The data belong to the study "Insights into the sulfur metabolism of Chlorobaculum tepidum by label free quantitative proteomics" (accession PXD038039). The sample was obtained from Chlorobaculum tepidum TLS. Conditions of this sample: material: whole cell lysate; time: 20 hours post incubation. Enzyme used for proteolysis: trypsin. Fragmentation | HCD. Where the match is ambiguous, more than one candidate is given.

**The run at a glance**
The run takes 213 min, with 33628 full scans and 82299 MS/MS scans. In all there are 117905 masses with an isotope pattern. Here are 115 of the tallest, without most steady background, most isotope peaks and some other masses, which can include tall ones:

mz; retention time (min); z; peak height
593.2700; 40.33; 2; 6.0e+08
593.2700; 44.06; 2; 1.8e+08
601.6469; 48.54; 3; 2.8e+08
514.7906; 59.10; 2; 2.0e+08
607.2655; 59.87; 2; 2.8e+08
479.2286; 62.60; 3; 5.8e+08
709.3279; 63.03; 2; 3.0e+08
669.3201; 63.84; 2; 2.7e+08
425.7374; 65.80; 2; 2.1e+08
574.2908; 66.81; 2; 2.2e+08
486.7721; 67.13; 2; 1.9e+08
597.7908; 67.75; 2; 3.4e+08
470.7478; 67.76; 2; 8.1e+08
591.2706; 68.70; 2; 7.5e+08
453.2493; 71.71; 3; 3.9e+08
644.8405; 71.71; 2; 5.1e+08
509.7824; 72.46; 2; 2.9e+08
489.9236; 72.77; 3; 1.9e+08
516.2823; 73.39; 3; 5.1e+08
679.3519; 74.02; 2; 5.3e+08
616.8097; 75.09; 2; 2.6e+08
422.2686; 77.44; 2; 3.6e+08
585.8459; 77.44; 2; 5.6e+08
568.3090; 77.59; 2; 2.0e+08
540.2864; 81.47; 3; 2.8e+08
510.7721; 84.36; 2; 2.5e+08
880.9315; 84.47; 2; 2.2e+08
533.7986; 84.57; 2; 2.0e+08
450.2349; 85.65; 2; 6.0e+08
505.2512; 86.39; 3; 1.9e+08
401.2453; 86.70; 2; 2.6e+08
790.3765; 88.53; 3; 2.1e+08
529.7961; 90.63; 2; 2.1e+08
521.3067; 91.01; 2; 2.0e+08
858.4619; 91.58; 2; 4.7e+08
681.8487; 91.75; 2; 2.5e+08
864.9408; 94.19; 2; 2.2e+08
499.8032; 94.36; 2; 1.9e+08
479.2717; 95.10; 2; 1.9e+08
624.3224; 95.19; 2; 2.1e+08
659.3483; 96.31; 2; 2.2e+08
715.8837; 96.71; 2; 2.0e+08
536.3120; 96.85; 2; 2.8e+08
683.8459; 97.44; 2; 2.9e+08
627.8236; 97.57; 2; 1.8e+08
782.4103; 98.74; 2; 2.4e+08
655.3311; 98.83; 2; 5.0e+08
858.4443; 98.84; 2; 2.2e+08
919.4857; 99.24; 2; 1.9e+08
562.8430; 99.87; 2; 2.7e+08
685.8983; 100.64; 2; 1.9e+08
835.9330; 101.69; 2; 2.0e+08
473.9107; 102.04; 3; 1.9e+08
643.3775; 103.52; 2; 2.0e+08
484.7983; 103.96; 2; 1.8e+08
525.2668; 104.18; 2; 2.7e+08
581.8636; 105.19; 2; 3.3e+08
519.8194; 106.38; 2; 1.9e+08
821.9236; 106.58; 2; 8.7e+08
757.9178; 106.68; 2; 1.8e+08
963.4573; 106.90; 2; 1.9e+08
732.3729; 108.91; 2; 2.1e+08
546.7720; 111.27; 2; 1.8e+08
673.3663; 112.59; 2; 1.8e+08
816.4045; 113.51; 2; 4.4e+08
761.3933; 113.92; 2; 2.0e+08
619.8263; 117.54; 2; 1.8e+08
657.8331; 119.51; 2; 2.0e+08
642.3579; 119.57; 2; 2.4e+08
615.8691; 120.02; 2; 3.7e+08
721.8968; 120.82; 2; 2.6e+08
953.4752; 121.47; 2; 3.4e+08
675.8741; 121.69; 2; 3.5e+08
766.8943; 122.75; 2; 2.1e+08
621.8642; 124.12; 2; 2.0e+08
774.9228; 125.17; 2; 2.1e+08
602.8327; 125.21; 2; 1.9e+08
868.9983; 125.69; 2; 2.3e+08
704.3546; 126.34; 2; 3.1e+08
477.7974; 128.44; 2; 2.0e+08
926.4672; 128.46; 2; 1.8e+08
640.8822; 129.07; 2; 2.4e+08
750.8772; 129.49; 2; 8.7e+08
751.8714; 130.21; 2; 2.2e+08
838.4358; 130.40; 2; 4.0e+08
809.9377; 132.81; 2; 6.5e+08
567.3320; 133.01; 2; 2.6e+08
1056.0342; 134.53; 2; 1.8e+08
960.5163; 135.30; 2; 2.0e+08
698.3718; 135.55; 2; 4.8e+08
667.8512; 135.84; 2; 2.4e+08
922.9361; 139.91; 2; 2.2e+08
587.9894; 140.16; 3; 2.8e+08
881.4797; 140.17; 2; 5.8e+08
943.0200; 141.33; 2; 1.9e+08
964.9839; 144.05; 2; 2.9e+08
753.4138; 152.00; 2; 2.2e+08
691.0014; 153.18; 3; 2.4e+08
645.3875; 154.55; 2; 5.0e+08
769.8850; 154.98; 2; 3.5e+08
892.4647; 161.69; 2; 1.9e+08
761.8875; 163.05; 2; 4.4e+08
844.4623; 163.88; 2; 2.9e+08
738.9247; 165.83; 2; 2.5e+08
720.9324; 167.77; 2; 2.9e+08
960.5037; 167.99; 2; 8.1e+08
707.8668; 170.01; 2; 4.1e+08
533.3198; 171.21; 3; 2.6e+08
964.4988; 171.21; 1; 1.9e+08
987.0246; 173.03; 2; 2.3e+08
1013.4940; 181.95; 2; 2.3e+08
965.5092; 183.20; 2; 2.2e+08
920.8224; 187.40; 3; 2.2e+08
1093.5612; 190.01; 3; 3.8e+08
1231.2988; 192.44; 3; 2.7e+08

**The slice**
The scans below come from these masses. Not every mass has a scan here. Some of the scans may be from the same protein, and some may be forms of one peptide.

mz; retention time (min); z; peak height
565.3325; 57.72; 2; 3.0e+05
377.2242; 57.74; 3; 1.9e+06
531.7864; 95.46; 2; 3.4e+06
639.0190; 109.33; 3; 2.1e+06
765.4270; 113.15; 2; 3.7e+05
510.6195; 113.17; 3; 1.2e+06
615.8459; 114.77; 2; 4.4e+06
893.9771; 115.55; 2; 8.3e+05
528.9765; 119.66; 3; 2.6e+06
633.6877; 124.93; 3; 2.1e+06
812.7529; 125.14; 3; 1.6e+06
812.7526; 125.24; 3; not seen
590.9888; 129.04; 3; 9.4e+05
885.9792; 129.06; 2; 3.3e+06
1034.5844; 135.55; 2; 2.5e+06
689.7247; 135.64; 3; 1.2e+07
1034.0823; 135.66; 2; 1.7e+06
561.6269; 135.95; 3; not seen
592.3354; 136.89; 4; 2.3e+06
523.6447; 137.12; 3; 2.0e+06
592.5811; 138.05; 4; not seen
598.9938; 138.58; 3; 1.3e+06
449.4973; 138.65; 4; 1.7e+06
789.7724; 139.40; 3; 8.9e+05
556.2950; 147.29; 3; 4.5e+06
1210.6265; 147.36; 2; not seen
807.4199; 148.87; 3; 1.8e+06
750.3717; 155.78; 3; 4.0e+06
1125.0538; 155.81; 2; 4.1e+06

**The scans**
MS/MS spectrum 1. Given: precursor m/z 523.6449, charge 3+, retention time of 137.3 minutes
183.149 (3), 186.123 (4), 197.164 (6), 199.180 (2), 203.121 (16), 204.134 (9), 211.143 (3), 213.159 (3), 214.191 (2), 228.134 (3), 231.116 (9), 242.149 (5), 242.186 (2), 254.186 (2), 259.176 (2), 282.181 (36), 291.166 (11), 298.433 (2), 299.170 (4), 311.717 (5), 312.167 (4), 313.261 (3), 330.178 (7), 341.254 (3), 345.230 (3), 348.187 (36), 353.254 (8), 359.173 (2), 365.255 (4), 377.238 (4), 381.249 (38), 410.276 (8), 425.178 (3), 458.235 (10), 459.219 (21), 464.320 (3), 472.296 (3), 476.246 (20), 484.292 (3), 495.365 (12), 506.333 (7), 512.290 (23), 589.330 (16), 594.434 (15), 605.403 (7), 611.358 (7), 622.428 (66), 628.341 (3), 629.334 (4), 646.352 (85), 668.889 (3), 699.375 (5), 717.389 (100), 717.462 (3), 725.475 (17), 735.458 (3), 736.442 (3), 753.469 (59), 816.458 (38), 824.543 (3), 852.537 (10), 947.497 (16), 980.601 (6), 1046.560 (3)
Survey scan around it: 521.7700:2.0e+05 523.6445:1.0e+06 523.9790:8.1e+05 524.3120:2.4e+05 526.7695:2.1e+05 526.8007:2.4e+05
Ion assignments:
204.134: y2 +GK
291.166: y3 +S
348.187: y4 +G
476.246: y5 +Q
589.330: y6 +L
646.352: y7 +G
717.389: y8 +A
816.458: y9 +V
947.497: y10 +M
1046.560: y11 +V
242.186: b2 +KI
410.276: b4 +PA
622.428: b6 +IV
311.717: b6^2
753.469: b7 +M
377.238: b7^2
852.537: b8 +V
980.601: b10 +AG
186.123: y2-18
330.178: y4-18
458.235: y5-18
459.219: y5-17
628.341: y7-18
699.375: y8-18
506.333: b5-17
605.403: b6-17
735.458: b7-18
736.442: b7-17
214.191: a2
594.434: a6
725.475: a7
824.543: a8
183.149: int(IP-28)
203.121: int(VM-28)
211.143: int(IP)
213.159: int(IV)
228.134: int(VAG)
231.116: int(VM)
242.149: int(LQ)
282.181: int(IPA)
299.170: int(GLQ)
359.173: int(MVAG)
381.249: int(PAIV)
512.290: int(PAIVM)
611.358: int(PAIVMV)
Sequence: KIPAIVMVAGLQGSGK
Match confidence: confident
Runners-up: -

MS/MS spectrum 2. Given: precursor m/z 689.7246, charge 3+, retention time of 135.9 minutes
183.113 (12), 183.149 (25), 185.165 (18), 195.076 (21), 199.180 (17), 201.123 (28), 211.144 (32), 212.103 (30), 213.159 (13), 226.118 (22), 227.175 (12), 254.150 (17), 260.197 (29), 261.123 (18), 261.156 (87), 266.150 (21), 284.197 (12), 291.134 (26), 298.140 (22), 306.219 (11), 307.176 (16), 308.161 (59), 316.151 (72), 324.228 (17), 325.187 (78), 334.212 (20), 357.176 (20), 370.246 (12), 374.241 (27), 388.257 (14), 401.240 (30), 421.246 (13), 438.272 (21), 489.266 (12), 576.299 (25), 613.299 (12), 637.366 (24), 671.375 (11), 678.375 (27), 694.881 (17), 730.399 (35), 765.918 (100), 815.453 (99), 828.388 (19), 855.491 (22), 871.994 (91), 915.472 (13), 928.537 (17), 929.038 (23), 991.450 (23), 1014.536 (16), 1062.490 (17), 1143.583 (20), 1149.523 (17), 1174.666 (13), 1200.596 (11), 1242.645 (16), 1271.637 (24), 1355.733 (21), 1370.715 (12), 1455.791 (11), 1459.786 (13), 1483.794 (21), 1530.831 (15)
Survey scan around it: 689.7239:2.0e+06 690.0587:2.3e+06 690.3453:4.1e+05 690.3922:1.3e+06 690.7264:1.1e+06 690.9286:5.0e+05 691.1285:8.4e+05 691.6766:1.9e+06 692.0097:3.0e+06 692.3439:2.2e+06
Ion assignments:
260.197: y2 +LK
388.257: y3 +Q
855.491: y8
1174.666: y10 +YR
637.366: y11^2 +V
694.881: y12^2 +D
1459.786: y13 +A
730.399: y13^2
1530.831: y14 +A
765.918: y14^2
815.453: y15^2 +V
871.994: y16^2 +L
928.537: y17^2 +I
212.103: b2 +NP
325.187: b3 +I
438.272: b4 +L
370.246: y3-18
195.076: b2-17
307.176: b3-18
308.161: b3-17
421.246: b4-17
183.149: int(PI-28)
185.165: int(LV-28)
199.180: int(IL-28)
211.144: int(PI)
213.159: int(LV)
227.175: int(IL)
284.197: int(LVA)
324.228: int(PIL)
357.176: int(VEQ)
929.038: y17^2 iso1
Sequence: NPILVAADVYRPAAVEQLK
Match confidence: confident
Runners-up: -

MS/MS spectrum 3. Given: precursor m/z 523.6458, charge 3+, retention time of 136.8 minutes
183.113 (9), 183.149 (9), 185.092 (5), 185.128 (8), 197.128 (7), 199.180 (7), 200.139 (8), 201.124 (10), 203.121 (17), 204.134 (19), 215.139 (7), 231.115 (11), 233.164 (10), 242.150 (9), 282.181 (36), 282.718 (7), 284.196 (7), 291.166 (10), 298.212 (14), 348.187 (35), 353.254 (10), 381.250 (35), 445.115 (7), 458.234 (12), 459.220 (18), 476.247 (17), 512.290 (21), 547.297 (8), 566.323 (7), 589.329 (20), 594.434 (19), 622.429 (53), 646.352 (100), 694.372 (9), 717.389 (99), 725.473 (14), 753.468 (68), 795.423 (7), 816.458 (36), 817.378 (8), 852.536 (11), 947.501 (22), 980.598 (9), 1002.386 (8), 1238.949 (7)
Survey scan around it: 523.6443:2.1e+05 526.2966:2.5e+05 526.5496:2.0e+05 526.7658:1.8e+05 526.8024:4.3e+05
The same precursor as scan 1. Shared peaks include that scan's y3, y4, y5, y6, y7, y8, y9 and y10.
Ion assignments:
204.134: y2 +GK
291.166: y3 +S
348.187: y4 +G
476.247: y5 +Q
589.329: y6 +L
646.352: y7 +G
717.389: y8 +A
816.458: y9 +V
947.501: y10 +M
622.429: b6
753.468: b7 +M
852.536: b8 +V
980.598: b10 +AG
458.234: y5-18
459.220: y5-17
197.128: b4-17^2
594.434: a6
725.473: a7
185.128: int(AI)
203.121: int(VM-28)
231.115: int(VM)
242.150: int(LQ)
282.181: int(IPA)
284.196: int(AIV)
381.250: int(PAIV)
512.290: int(PAIVM)
Sequence: KIPAIVMVAGLQGSGK
Match confidence: confident
Runners-up: -

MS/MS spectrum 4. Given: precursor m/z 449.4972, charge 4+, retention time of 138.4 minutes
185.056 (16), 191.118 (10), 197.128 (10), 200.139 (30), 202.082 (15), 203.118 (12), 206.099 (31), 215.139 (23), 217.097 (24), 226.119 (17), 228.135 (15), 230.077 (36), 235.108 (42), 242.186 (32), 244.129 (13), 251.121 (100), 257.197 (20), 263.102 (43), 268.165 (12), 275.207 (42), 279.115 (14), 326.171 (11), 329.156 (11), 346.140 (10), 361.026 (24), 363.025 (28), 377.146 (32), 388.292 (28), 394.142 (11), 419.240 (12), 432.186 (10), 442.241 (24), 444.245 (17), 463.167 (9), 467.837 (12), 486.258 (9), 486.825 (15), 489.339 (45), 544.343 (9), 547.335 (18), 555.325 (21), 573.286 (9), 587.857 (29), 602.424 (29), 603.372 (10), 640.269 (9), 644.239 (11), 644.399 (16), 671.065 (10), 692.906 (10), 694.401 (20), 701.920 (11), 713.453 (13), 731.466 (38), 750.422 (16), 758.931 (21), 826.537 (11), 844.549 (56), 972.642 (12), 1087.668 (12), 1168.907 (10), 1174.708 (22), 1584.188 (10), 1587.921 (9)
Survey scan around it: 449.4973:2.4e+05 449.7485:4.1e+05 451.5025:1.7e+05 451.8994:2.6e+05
Ion assignments:
275.207: y2 +KK
388.292: y3 +L
489.339: y4 +T
602.424: y5 +L
731.466: y6 +E
844.549: y7 +L
972.642: y8 +K
486.825: y8^2
1087.668: y9 +D
544.343: y9^2
1174.708: y10 +S
587.857: y10^2
644.399: y11^2 +L
758.931: y13^2 +DN
279.115: b2 +MF
394.142: b3 +D
257.197: y2-18
713.453: y6-18
826.537: y7-18
692.906: y12-17^2
750.422: y13-17^2
251.121: a2
197.128: int(LT-18)
200.139: int(NL-28)
202.082: int(DN-28)
215.139: int(LT)
228.135: int(NL)
230.077: int(DN)
235.108: int(FD-28)
242.186: int(KL)
244.129: int(DK)
263.102: int(FD)
377.146: int(FDN)
444.245: int(LSDK)
486.258: int(DKLE)
Sequence: MFDNLSDKLELTLKK
Match confidence: confident
Runners-up: -

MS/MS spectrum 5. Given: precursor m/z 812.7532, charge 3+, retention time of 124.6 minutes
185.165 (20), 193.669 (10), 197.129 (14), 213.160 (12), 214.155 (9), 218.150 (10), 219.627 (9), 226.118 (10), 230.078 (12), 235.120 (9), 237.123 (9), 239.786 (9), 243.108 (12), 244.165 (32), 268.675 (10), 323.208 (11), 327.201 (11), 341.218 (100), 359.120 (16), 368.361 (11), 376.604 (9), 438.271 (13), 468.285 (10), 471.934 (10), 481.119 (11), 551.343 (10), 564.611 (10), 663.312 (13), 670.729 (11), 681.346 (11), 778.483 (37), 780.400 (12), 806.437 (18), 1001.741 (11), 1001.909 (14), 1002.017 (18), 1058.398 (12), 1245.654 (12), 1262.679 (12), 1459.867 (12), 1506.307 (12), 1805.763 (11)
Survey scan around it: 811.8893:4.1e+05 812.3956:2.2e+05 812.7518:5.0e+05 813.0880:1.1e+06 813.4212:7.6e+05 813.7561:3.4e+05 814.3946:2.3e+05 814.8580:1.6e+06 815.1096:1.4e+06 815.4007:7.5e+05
Ion assignments:
244.165: y2 +PK
341.218: y3 +P
778.483: y7
1262.679: y12
213.160: b2 +IV
327.201: b3 +N
323.208: y3-18
1245.654: y12-17
185.165: a2
243.108: int(GGQ)
359.120: int(NDE)
438.271: int(PLNL)
Sequence: IVNDELTEIM[Oxidation]GGQNQPLNLPPK
Match confidence: probable
Runners-up: -

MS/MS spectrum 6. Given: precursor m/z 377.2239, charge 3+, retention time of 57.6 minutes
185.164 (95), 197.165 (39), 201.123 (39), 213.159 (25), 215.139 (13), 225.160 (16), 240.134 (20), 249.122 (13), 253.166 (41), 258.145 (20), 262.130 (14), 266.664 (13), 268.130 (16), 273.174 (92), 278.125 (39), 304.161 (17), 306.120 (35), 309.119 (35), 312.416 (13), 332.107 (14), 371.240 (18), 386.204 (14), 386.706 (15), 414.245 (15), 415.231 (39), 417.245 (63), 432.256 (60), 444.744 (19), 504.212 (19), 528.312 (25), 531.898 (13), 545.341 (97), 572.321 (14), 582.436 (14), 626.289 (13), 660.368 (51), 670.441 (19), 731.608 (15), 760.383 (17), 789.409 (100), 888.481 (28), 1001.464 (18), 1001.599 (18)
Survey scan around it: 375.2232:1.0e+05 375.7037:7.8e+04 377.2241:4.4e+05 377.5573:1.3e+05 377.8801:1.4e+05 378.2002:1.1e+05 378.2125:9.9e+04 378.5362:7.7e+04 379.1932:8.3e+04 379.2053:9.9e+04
Ion assignments:
432.256: y3 +REK
545.341: y4 +I
273.174: y4^2
660.368: y5 +D
789.409: y6 +E
888.481: y7 +V
444.744: y7^2
258.145: y2-18
414.245: y3-18
415.231: y3-17
528.312: y4-17
386.204: y6-18^2
225.160: b2-17
185.164: int(LV-28)
213.159: int(LV)
Sequence: KLVEDIREK
Match confidence: confident
Runners-up: -

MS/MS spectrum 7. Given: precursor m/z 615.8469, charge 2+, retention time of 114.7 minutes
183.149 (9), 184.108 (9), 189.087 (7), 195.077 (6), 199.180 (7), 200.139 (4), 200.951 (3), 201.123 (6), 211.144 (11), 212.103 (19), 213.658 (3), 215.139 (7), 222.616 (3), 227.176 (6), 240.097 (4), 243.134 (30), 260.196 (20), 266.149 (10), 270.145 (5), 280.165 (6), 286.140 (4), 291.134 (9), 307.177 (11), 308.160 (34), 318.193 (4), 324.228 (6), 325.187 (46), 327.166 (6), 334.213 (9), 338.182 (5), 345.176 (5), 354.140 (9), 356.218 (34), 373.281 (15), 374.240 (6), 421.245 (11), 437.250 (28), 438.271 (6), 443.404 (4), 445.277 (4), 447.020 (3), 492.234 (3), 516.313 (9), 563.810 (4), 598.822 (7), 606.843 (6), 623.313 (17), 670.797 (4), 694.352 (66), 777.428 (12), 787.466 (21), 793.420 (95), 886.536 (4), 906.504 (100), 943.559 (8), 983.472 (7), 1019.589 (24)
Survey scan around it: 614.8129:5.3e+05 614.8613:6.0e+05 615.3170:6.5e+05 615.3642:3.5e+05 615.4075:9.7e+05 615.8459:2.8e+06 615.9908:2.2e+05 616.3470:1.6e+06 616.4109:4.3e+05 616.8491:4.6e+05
Against scan 2, the neutral mass is about 836.47 Da lighter. The peaks in common include scan 2's b2, b3 and b4. Moved by the same mass: that scan's y13 to 623.313 (y5 here), y14 to 694.352 (y6 here).
Ion assignments:
338.182: y2 +YR
437.250: y3 +V
623.313: y5 +AD
694.352: y6 +A
793.420: y7 +V
906.504: y8 +L
1019.589: y9 +I
212.103: b2 +NP
325.187: b3 +I
438.271: b4 +L
195.077: b2-17
307.177: b3-18
308.160: b3-17
421.245: b4-17
184.108: a2
606.843: precursor-18^2
183.149: int(PI-28)
199.180: int(IL-28)
211.144: int(PI)
227.176: int(IL)
286.140: int(ADV)
324.228: int(PIL)
Sequence: NPILVAADVYR
Match confidence: confident
Runners-up: -

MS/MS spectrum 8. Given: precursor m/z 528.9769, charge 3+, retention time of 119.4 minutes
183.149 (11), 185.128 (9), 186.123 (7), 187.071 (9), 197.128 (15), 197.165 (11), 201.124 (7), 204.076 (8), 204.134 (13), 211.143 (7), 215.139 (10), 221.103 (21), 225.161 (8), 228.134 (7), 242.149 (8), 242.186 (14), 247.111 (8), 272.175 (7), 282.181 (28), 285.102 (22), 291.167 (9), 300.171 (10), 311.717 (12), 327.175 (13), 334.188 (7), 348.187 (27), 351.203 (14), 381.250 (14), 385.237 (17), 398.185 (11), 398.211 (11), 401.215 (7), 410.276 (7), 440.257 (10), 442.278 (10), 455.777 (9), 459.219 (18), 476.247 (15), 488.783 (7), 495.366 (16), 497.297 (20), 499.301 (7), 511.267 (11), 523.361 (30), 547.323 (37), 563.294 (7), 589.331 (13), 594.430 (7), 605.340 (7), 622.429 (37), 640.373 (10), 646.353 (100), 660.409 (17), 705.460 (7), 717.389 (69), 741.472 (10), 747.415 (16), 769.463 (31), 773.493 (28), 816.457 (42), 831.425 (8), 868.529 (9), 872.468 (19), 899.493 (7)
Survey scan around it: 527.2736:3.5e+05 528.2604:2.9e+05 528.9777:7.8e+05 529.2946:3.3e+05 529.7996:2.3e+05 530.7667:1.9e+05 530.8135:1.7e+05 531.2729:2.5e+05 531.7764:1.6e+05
Relative to scan 3, the neutral mass is about 15.99 Da heavier. Shared peaks include that scan's y2, y3, y4, y5, y6, y7, y8 and y9. Moved by the same mass: that scan's b7 to 769.463, b8 to 868.529.
Ion assignments:
204.134: y2 +GK
291.167: y3 +S
348.187: y4 +G
476.247: y5 +Q
589.331: y6 +L
646.353: y7 +G
717.389: y8 +A
816.457: y9 +V
242.186: b2 +KI
410.276: b4 +PA
523.361: b5 +I
622.429: b6 +V
311.717: b6^2
769.463: b7 +M[Oxidation]
385.237: b7^2
868.529: b8 +V
186.123: y2-18
459.219: y5-17
899.493: y10-64
225.161: b2-17
197.128: b4-17^2
495.366: a5
594.430: a6
741.472: a7
183.149: int(IP-28)
185.128: int(AI)
211.143: int(IP)
228.134: int(VAG)
242.149: int(LQ)
247.111: int(VM[Oxidation])
282.181: int(IPA)
381.250: int(PAIV)
Sequence: KIPAIVM[Oxidation]VAGLQGSGK
Match confidence: confident
Runners-up: -
Probable second peptide in the scan: M[Oxidation]HLLPVGFK/2 at m/z 529.30, with b2 285.102, y3 351.203, b3 398.185, b4 511.267, y5 547.323, y6 660.409, y7 773.493

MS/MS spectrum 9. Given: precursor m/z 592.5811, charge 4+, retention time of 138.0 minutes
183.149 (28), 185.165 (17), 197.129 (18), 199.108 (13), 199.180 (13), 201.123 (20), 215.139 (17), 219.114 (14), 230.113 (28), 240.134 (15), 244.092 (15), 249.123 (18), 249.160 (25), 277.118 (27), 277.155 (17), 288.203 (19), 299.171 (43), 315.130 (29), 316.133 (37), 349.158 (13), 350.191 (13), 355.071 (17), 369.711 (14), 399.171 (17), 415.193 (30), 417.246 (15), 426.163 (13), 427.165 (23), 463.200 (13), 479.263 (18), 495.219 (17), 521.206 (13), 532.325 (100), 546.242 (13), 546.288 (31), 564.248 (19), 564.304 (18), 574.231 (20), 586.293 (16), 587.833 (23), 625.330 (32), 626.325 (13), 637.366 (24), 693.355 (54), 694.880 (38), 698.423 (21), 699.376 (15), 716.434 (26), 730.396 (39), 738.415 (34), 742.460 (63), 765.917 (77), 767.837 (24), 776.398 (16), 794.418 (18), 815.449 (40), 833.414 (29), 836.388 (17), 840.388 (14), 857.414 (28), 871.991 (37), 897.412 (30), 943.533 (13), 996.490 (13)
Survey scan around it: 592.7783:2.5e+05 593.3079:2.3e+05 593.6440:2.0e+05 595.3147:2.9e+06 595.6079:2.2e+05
Against scan 2, this peptide measures about 300.14 Da heavier. Shared peaks include scan 2's y11^2, y12^2, y13^2, y14^2, y15^2 and y16^2. Shifted by that mass: that scan's b3 to 625.330 (b6 here), b4 to 738.415 (b7 here).
Ion assignments:
587.833: y10^2
637.366: y11^2 +V
694.880: y12^2 +D
730.396: y13^2 +A
765.917: y14^2 +A
815.449: y15^2 +V
871.991: y16^2 +L
415.193: b4
625.330: b6 +PI
738.415: b7 +L
369.711: b7^2
495.219: b5-17
240.134: int(PAA)
Sequence: N[Deamidated]GKNPILVAADVYRPAAVEQLK
Match confidence: possible
Runners-up: NGKN[Deamidated]PILVAADVYRPAAVEQLK (unlikely)
Positional isomers that this scan does not fully resolve.

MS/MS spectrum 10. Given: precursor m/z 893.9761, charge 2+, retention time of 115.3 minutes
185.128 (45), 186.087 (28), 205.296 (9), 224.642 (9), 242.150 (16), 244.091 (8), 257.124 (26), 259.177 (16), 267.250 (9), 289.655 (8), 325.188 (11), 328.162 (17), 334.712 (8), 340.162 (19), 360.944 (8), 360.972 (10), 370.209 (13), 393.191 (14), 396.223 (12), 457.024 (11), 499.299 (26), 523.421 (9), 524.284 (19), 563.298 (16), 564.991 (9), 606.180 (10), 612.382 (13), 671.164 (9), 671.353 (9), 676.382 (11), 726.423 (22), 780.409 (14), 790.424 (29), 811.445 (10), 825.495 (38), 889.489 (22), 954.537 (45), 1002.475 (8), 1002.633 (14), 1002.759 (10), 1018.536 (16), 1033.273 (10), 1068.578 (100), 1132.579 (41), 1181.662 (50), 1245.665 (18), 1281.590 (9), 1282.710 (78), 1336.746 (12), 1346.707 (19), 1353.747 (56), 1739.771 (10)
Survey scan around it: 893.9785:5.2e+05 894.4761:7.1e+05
Ion assignments:
393.191: y3 +AM[Oxidation]R
563.298: y5 +GI
676.382: y6 +I
790.424: y7 +N
889.489: y8 +V
1018.536: y9 +E
1132.579: y10 +N
1245.665: y11 +I
1346.707: y12 +T
185.128: b2 +LA
242.150: b3 +G
370.209: b4 +Q
499.299: y5-64
612.382: y6-64
726.423: y7-64
825.495: y8-64
954.537: y9-64
1068.578: y10-64
1181.662: y11-64
1282.710: y12-64
1353.747: y13-64
524.284: b6-18
257.124: int(AGQ)
328.162: int(AGQA)
Sequence: LAGQATINEVNIGIAM[Oxidation]R
Match confidence: confident
Runners-up: -

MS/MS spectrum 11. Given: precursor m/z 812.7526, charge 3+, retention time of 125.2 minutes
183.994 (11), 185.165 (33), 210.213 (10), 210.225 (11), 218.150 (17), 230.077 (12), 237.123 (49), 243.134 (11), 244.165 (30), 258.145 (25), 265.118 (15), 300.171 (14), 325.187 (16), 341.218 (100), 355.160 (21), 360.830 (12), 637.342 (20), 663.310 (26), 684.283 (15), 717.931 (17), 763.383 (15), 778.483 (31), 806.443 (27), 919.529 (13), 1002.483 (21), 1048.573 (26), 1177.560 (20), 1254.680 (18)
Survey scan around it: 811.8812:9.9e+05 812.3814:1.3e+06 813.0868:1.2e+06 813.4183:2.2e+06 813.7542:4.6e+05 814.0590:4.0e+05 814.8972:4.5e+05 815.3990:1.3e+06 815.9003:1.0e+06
The same precursor as scan 5. The peaks in common include scan 5's y2, y3 and y7.
Ion assignments:
244.165: y2 +PK
341.218: y3 +P
778.483: y7
185.165: a2
325.187: int(PLN)
Sequence: IVNDELTEIM[Oxidation]GGQNQPLNLPPK
Match confidence: possible
Runners-up: -

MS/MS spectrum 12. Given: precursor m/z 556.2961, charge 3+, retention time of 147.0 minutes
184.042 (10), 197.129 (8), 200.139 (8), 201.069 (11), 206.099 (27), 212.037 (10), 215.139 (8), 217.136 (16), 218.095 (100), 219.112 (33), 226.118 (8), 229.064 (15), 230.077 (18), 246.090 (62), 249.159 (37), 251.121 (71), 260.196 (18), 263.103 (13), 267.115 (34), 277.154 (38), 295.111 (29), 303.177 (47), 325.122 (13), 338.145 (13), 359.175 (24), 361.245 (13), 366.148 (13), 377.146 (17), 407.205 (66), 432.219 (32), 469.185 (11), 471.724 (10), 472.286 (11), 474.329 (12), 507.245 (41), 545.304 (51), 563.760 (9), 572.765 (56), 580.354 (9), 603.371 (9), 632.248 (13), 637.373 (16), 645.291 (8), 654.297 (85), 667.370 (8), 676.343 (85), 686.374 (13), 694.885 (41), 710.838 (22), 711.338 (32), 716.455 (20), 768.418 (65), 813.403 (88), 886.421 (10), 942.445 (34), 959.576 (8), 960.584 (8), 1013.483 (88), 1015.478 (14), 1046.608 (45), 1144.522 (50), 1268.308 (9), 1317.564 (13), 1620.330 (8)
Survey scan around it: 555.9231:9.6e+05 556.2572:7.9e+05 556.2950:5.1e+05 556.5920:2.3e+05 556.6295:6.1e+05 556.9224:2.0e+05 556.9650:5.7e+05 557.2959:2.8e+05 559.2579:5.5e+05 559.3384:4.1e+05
Compared with scan 4, the neutral mass is about 128.09 Da lighter. Shifted by that mass: scan 4's y3 to 260.196 (y2 here), y4 to 361.245 (y3 here), y5 to 474.329 (y4 here), y6 to 603.371 (y5 here), y7 to 716.455 (y6 here).
Ion assignments:
260.196: y2 +LK
361.245: y3 +T
474.329: y4 +L
603.371: y5 +E
716.455: y6 +L
959.576: y8 +DK
1046.608: y9 +S
580.354: y10^2 +L
637.373: y11^2 +N
694.885: y12^2 +D
768.418: y13^2 +F
686.374: y12-17^2
251.121: a2
366.148: a3
960.584: y8 iso1
Sequence: MFDNLSDKLELTLK
Match confidence: confident
Runners-up: -
Probable second peptide in the scan: NMIYMAEHMIEQR/3 at m/z 555.92, with b2 246.090, y2 303.177, b3 359.175, y3 432.219, y4 545.304, y5 676.343, y6 813.403, y7 942.445, y8 1013.483, y9 1144.522

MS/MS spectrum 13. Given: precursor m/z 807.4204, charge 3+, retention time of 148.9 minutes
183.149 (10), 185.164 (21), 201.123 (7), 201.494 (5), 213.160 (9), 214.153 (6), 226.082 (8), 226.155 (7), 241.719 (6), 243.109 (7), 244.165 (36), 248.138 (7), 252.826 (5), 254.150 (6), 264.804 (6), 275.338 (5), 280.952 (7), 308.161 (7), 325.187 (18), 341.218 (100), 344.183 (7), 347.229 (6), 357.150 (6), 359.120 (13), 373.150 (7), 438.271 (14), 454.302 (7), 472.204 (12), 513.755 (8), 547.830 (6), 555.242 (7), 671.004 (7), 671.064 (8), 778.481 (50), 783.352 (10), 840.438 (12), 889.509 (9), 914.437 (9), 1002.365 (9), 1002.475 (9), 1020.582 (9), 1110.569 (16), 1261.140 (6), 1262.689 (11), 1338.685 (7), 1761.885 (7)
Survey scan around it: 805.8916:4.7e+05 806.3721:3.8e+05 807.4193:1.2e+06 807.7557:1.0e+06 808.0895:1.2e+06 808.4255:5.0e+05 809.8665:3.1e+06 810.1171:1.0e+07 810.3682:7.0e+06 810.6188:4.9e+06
Compared with scan 5, the neutral mass is about 16.00 Da lighter. Shared peaks include that scan's b2, y2, y3, y7 and y12.
Ion assignments:
244.165: y2 +PK
341.218: y3 +P
454.302: y4 +L
778.481: y7 +PLN
1020.582: y9 +NQ
1262.689: y12 +GGQ
213.160: b2 +IV
914.437: b8
226.155: y2-18
889.509: y8-17
185.164: a2
243.109: int(QN)
325.187: int(PLN)
344.183: int(ELT)
357.150: int(GGQN)
359.120: int(NDE)
438.271: int(PLNL)
472.204: int(NDEL)
Sequence: IVNDELTEIMGGQNQPLNLPPK
Match confidence: probable
Runners-up: -

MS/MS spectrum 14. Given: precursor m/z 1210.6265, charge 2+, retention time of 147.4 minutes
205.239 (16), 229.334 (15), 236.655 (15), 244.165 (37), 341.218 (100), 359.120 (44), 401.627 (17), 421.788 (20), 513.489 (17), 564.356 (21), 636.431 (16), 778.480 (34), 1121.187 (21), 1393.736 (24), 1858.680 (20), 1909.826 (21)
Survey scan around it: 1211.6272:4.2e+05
The same neutral mass as scan 13, at another charge, but 2 min earlier. Shared peaks include scan 13's y2, y3 and y7.
Ion assignments:
244.165: y2 +PK
341.218: y3 +P
778.480: y7
1393.736: y13
359.120: int(NDE)
Sequence: IVNDELTEIMGGQNQPLNLPPK
Match confidence: possible
Runners-up: -

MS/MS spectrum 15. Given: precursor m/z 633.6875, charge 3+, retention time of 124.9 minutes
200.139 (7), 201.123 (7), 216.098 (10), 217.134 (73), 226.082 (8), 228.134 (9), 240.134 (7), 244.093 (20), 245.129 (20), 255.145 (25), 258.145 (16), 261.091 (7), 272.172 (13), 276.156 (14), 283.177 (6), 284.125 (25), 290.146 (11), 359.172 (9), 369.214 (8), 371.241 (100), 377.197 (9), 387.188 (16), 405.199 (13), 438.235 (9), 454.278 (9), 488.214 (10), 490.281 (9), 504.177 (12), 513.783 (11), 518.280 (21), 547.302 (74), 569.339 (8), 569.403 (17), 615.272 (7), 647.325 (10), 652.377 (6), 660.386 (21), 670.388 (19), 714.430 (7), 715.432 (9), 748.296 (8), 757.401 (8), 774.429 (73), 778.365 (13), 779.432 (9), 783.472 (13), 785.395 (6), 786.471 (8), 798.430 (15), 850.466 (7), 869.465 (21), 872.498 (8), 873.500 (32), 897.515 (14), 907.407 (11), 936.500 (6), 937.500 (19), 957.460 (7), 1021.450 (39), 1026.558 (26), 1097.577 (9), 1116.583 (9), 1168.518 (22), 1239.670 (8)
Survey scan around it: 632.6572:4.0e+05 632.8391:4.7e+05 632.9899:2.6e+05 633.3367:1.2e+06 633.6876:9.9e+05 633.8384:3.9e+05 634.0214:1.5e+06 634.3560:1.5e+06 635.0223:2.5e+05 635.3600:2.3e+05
Ion assignments:
377.197: y3 +AMR
490.281: y4 +I
547.302: y5 +G
660.386: y6 +I
774.429: y7 +N
873.500: y8 +V
1116.583: y10 +NE
569.339: b6
670.388: b7 +T
783.472: b8 +I
897.515: b9 +N
1026.558: b10 +E
513.783: b10^2
1239.670: b12 +VN
757.401: y7-17
652.377: b7-18
Sequence: KLAGQATINEVNIGIAMR
Match confidence: confident
Runners-up: -

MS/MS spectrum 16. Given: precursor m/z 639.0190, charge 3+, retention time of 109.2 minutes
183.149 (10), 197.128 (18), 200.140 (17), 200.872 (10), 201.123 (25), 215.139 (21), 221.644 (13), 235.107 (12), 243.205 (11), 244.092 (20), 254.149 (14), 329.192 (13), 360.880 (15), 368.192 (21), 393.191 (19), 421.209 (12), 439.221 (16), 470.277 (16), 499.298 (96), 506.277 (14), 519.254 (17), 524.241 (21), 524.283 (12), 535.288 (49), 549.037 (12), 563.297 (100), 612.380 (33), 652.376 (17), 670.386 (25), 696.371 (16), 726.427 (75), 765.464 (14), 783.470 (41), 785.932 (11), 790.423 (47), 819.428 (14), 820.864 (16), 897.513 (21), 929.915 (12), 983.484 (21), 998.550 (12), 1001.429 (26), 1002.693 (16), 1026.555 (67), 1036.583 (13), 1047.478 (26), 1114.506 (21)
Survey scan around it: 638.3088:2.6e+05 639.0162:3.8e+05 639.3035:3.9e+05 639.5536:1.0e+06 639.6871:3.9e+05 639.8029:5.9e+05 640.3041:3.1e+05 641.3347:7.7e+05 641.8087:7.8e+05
Relative to scan 15, the neutral mass is about 15.99 Da heavier. The peaks in common include that scan's b7, b8, b9 and b10. Shifted by that mass: scan 15's y3 to 393.191, y4 to 506.277, y5 to 563.297, y7 to 790.423.
Ion assignments:
393.191: y3 +AM[Oxidation]R
506.277: y4 +I
563.297: y5 +G
790.423: y7 +NI
670.386: b7
783.470: b8 +I
897.513: b9 +N
1026.555: b10 +E
329.192: y3-64
499.298: y5-64
612.380: y6-64
726.427: y7-64
652.376: b7-18
765.464: b8-18
Sequence: KLAGQATINEVNIGIAM[Oxidation]R
Match confidence: probable
Runners-up: -
Probable second peptide in the scan: KFPPPEAFSSQSHISSMEQYEK/4 at m/z 639.30, with b4 470.277, b6 696.371, y8 1001.429, y9 1114.506

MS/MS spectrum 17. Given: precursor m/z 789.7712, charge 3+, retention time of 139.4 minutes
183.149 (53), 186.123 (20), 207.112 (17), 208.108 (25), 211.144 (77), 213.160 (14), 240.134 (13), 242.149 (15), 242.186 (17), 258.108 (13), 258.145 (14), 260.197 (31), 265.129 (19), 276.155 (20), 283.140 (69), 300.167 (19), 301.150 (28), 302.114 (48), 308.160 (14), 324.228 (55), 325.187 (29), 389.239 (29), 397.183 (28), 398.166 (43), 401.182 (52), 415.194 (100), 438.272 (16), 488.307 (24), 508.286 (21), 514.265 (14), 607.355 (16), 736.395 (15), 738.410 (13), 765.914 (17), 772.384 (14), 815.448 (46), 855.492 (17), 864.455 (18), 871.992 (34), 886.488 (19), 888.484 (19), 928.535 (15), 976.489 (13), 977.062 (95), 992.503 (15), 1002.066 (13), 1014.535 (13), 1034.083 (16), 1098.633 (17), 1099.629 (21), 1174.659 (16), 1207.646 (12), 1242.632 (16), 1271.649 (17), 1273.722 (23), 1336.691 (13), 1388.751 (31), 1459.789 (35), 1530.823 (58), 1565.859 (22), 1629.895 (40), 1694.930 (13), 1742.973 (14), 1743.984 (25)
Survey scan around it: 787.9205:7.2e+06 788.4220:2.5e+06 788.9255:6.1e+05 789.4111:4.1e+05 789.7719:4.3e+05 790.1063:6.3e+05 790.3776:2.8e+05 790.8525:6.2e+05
Ion assignments:
260.197: y2 +LK
855.492: y8
1174.659: y10 +YR
1273.722: y11 +V
1388.751: y12 +D
1459.789: y13 +A
1530.823: y14 +A
765.914: y14^2
1629.895: y15 +V
815.448: y15^2
1742.973: y16 +L
871.992: y16^2
928.535: y17^2 +I
977.062: y18^2 +P
1034.083: y19^2 +N
301.150: b3 +N[Deamidated]GK
415.194: b4 +N
738.410: b7 +PIL
242.186: y2-18
283.140: b3-18
397.183: b4-18
398.166: b4-17
183.149: int(PI-28)
186.123: int(GK)
211.144: int(PI)
213.160: int(LV)
240.134: int(PAA)
242.149: int(QL)
258.108: int(EQ)
300.167: int(GKN)
324.228: int(PIL)
325.187: int(NPI)
438.272: int(NPIL)
1743.984: y16 iso1
Sequence: N[Deamidated]GKNPILVAADVYRPAAVEQLK
Match confidence: unlikely
Runners-up: -

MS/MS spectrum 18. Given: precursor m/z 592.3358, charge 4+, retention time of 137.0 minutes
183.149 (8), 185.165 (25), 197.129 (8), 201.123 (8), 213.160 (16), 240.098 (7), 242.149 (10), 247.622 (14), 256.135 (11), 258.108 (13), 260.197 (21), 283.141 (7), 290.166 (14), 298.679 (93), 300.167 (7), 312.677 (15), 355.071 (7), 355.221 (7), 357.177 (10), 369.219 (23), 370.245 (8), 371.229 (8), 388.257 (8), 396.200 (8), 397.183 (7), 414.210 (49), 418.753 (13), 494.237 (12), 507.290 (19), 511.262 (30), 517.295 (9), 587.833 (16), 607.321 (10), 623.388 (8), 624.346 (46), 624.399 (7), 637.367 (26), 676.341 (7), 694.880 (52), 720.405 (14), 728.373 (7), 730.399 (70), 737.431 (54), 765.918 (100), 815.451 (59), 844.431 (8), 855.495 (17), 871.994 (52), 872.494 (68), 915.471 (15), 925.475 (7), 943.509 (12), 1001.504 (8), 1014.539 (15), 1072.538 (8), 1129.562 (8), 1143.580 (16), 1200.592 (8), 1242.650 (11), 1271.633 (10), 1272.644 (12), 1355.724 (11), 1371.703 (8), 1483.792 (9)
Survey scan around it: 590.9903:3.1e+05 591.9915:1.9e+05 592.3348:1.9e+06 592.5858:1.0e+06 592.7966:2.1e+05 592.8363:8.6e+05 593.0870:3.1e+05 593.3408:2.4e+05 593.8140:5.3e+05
Against scan 2, this peptide measures about 299.16 Da heavier. Shared peaks include scan 2's y3, y8, y11^2, y12^2, y13^2, y14^2, y15^2 and y16^2. Moved by the same mass: that scan's b2 to 511.262 (b5 here), b3 to 624.346 (b6 here), b4 to 737.431 (b7 here).
Ion assignments:
260.197: y2 +LK
388.257: y3 +Q
517.295: y4 +E
855.495: y8
587.833: y10^2 +YR
637.367: y11^2 +V
694.880: y12^2 +D
730.399: y13^2 +A
765.918: y14^2 +A
815.451: y15^2 +V
871.994: y16^2 +L
300.167: b3 +NGK
414.210: b4 +N
511.262: b5 +P
256.135: b5^2
624.346: b6 +I
312.677: b6^2
737.431: b7 +L
369.219: b7^2
418.753: b8^2 +V
1355.724: b13
370.245: y3-18
371.229: y3-17
283.141: b3-17
396.200: b4-18
397.183: b4-17
494.237: b5-17
247.622: b5-17^2
607.321: b6-17
720.405: b7-17
185.165: int(LV-28)
213.160: int(LV)
240.098: int(EQ-18)
242.149: int(QL)
258.108: int(EQ)
357.177: int(VEQ)
872.494: y16^2 iso1
Sequence: NGKNPILVAADVYRPAAVEQLK
Match confidence: confident
Runners-up: -

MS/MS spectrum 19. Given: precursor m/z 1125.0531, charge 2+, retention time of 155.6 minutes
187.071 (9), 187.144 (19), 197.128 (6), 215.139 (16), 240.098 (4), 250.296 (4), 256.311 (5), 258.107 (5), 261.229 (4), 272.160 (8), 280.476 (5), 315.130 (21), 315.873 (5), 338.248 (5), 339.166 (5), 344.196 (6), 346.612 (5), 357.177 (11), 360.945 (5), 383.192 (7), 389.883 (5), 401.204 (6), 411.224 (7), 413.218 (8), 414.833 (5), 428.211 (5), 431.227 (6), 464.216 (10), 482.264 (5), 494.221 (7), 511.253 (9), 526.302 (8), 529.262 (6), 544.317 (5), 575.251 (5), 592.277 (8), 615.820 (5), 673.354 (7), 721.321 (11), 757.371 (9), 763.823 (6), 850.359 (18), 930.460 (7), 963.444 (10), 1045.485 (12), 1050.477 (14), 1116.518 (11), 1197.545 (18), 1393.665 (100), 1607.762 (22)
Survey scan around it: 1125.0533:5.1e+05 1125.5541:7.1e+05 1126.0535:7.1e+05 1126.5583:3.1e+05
Ion assignments:
464.216: y4
592.277: y5 +Q
721.321: y6 +E
850.359: y7 +E
963.444: y8 +I
1050.477: y9 +S
1197.545: y10 +F
1393.665: y12 +PV
1607.762: y14 +DV
215.139: b2 +TL
272.160: b3 +G
401.204: b4 +E
529.262: b5 +Q
757.371: b7 +ID
575.251: y5-17
197.128: b2-18
383.192: b4-18
511.253: b5-18
187.144: a2
187.071: int(GE)
240.098: int(EQ-18)
258.107: int(EQ)
315.130: int(GEQ)
344.196: int(PVF)
357.177: int(QID)
411.224: int(DVPV)
428.211: int(LGEQ)
431.227: int(PVFS)
673.354: int(PVFSIE)
Sequence: TLGEQIDVPVFSIEEQDAMK
Match confidence: confident
Runners-up: -

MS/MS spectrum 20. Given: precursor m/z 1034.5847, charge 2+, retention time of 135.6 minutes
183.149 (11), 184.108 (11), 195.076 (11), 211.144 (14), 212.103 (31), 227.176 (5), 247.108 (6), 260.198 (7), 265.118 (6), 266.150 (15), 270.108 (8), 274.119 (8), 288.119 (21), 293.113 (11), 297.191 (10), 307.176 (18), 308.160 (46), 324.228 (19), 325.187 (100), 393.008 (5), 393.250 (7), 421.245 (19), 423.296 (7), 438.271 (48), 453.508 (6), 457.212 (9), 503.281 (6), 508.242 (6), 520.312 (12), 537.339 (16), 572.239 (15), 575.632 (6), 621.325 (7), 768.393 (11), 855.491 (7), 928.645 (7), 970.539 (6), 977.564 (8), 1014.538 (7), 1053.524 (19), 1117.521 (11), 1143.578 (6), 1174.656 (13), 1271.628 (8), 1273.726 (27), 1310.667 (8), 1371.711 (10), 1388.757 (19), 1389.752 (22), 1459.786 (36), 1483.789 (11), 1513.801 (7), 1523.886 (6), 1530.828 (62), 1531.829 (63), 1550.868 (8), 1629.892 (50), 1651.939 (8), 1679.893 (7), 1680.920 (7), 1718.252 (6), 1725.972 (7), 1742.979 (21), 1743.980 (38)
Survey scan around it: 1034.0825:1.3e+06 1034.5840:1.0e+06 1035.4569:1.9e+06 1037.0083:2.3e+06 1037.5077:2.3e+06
Ion assignments:
260.198: y2 +LK
855.491: y8
1174.656: y10 +YR
1273.726: y11 +V
1388.757: y12 +D
1459.786: y13 +A
1530.828: y14 +A
1629.892: y15 +V
1742.979: y16 +L
212.103: b2 +NP
325.187: b3 +I
438.271: b4 +L
537.339: b5 +V
1550.868: b15
1513.801: y14-17
195.076: b2-17
307.176: b3-18
308.160: b3-17
421.245: b4-17
520.312: b5-17
184.108: a2
297.191: a3
183.149: int(PI-28)
211.144: int(PI)
227.176: int(IL)
324.228: int(PIL)
423.296: int(PILV)
1389.752: y12 iso1
1531.829: y14 iso1
1743.980: y16 iso1
Sequence: NPILVAADVYRPAAVEQLK picked at isotope +1
Match confidence: confident
Runners-up: -

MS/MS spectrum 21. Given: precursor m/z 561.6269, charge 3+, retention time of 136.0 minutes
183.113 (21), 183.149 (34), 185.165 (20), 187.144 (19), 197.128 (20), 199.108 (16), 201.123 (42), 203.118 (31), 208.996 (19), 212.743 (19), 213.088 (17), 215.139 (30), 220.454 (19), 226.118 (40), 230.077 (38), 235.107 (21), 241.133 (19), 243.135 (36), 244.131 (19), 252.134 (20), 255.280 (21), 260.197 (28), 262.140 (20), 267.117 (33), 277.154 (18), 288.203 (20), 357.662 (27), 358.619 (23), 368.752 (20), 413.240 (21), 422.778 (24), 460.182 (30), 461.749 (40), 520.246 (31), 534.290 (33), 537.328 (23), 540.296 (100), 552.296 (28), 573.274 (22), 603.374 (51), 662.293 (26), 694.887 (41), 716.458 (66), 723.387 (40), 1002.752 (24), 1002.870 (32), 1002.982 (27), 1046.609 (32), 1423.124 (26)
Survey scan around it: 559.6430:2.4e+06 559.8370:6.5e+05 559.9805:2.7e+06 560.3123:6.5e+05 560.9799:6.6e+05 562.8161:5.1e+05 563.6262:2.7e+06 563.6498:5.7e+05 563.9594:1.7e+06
Relative to scan 12, the neutral mass is about 15.99 Da heavier. Shared peaks include that scan's y2, y5, y6, y9 and y12^2.
Ion assignments:
260.197: y2 +LK
603.374: y5 +ELT
716.458: y6 +L
422.778: y7^2 +K
1046.609: y9 +SD
694.887: y12^2 +DNL
460.182: b4-64
267.117: a2
540.296: precursor-64^3
Sequence: M[Oxidation]FDNLSDKLELTLK
Match confidence: probable
Runners-up: -

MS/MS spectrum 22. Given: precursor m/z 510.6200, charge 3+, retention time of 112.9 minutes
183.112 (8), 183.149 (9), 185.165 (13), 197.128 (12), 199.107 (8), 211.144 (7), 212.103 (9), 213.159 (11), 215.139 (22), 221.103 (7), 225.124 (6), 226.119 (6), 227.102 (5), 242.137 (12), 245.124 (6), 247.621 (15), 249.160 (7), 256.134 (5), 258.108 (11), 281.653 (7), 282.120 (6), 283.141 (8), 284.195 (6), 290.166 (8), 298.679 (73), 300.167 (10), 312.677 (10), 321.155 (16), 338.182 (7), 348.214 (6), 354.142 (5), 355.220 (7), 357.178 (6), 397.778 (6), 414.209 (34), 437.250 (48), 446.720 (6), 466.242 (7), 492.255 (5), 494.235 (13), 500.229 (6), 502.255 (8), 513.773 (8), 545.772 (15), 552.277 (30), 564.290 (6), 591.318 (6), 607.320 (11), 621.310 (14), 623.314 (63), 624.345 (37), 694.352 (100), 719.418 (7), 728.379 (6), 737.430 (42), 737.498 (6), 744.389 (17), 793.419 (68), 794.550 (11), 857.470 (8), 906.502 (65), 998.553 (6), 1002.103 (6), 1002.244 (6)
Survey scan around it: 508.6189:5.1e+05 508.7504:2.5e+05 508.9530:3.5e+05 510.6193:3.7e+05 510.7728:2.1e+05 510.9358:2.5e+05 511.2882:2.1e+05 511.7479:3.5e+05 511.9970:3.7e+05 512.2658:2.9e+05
Compared with scan 7, the neutral mass is about 299.16 Da heavier. Shared peaks include that scan's y2, y3, y5, y6, y7 and y8. Moved by the same mass: scan 7's b3 to 624.345 (b6 here), b4 to 737.430 (b7 here).
Ion assignments:
338.182: y2 +YR
437.250: y3 +V
552.277: y4 +D
623.314: y5 +A
694.352: y6 +A
793.419: y7 +V
906.502: y8 +L
300.167: b3 +NGK
414.209: b4 +N
256.134: b5^2 +P
624.345: b6 +I
312.677: b6^2
737.430: b7 +L
321.155: y2-17
283.141: b3-17
494.235: b5-17
247.621: b5-17^2
607.320: b6-17
719.418: b7-18
183.149: int(PI-28)
185.165: int(LV-28)
211.144: int(PI)
212.103: int(NP)
213.159: int(LV)
258.108: int(AAD)
284.195: int(LVA)
357.178: int(VAAD)
Sequence: NGKNPILVAADVYR
Match confidence: confident
Runners-up: -

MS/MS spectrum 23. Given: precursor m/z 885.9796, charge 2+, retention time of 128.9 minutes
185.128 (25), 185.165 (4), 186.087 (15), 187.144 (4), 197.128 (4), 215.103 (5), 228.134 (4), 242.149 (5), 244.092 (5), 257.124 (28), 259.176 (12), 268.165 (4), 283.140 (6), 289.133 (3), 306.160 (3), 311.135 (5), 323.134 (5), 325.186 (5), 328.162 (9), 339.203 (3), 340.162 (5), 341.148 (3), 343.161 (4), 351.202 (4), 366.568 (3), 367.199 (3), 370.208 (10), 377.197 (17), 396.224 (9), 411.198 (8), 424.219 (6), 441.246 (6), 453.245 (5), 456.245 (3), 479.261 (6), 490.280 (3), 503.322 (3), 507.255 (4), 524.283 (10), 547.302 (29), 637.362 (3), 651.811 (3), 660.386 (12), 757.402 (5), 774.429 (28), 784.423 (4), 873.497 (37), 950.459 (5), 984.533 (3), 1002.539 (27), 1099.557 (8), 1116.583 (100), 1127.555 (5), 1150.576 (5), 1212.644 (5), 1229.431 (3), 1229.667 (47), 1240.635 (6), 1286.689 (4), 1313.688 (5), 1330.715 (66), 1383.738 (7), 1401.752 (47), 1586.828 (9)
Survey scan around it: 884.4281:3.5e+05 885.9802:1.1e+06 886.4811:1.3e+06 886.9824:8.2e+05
Against scan 10, the neutral mass is about 15.99 Da lighter. The peaks in common include that scan's b2, b3 and b4. Shifted by that mass: scan 10's y3 to 377.197, y5 to 547.302, y6 to 660.386, y7 to 774.429, y8 to 873.497.
Ion assignments:
306.160: y2 +MR
377.197: y3 +A
490.280: y4 +I
547.302: y5 +G
660.386: y6 +I
774.429: y7 +N
873.497: y8 +V
1002.539: y9 +E
1116.583: y10 +N
1229.667: y11 +I
1330.715: y12 +T
1401.752: y13 +A
1586.828: y15 +GQ
185.128: b2 +LA
242.149: b3 +G
370.208: b4 +Q
441.246: b5 +A
289.133: y2-17
757.402: y7-17
984.533: y9-18
1099.557: y10-17
1212.644: y11-17
1313.688: y12-17
1383.738: y13-18
424.219: b5-17
524.283: b6-18
637.362: b7-18
186.087: int(GQ)
228.134: int(IN)
244.092: int(NE)
257.124: int(AGQ)
328.162: int(AGQA)
343.161: int(NEV)
456.245: int(INEV)
Sequence: LAGQATINEVNIGIAMR
Match confidence: confident
Runners-up: -

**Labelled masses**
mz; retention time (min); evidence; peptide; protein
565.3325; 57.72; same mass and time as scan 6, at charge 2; KLVEDIREK; ffh
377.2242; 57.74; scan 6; KLVEDIREK; ffh
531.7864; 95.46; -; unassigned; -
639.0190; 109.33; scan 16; KLAGQATINEVNIGIAM[Oxidation]R; ffh
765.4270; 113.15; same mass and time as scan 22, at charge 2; NGKNPILVAADVYR; ffh
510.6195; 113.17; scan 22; NGKNPILVAADVYR; ffh
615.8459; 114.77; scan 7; NPILVAADVYR; ffh
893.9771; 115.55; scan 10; LAGQATINEVNIGIAM[Oxidation]R; ffh
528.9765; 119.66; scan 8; KIPAIVM[Oxidation]VAGLQGSGK; ffh
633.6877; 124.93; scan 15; KLAGQATINEVNIGIAMR; ffh
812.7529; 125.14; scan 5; IVNDELTEIM[Oxidation]GGQNQPLNLPPK; ffh
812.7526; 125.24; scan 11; IVNDELTEIM[Oxidation]GGQNQPLNLPPK (uncertain); ffh, if the peptide is right
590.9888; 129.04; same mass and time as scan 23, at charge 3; LAGQATINEVNIGIAMR; ffh
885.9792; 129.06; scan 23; LAGQATINEVNIGIAMR; ffh
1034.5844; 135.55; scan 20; NPILVAADVYRPAAVEQLK picked at isotope +1; ffh
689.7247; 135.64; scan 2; NPILVAADVYRPAAVEQLK; ffh
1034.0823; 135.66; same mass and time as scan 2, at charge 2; NPILVAADVYRPAAVEQLK; ffh
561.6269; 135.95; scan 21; M[Oxidation]FDNLSDKLELTLK; ffh
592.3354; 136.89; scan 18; NGKNPILVAADVYRPAAVEQLK; ffh
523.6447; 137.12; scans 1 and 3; KIPAIVMVAGLQGSGK; ffh
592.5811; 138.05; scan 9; N[Deamidated]GKNPILVAADVYRPAAVEQLK (uncertain); ffh, if the peptide is right
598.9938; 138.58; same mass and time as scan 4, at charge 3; MFDNLSDKLELTLKK; ffh
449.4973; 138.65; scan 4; MFDNLSDKLELTLKK; ffh
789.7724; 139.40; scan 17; N[Deamidated]GKNPILVAADVYRPAAVEQLK (only a guess); ffh, if the peptide is right
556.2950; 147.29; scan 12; MFDNLSDKLELTLK; ffh
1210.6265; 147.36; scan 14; IVNDELTEIMGGQNQPLNLPPK (uncertain); ffh, if the peptide is right
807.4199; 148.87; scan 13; IVNDELTEIMGGQNQPLNLPPK; ffh
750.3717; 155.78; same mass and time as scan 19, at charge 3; TLGEQIDVPVFSIEEQDAMK; ffh
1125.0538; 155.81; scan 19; TLGEQIDVPVFSIEEQDAMK; ffh

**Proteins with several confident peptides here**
- Scans 1, 2, 3, 4, 5, 6, 7, 8, 10, 12, 13, 15, 16, 18, 19, 20, 21, 22 and 23: 12 peptides of Signal recognition particle protein (ffh, Q8KD87). These scans cover residues 1-32, 50-58, 77-114 and 128-169 of its 449 residues. Scans 9, 11, 14 and 17 may belong here too.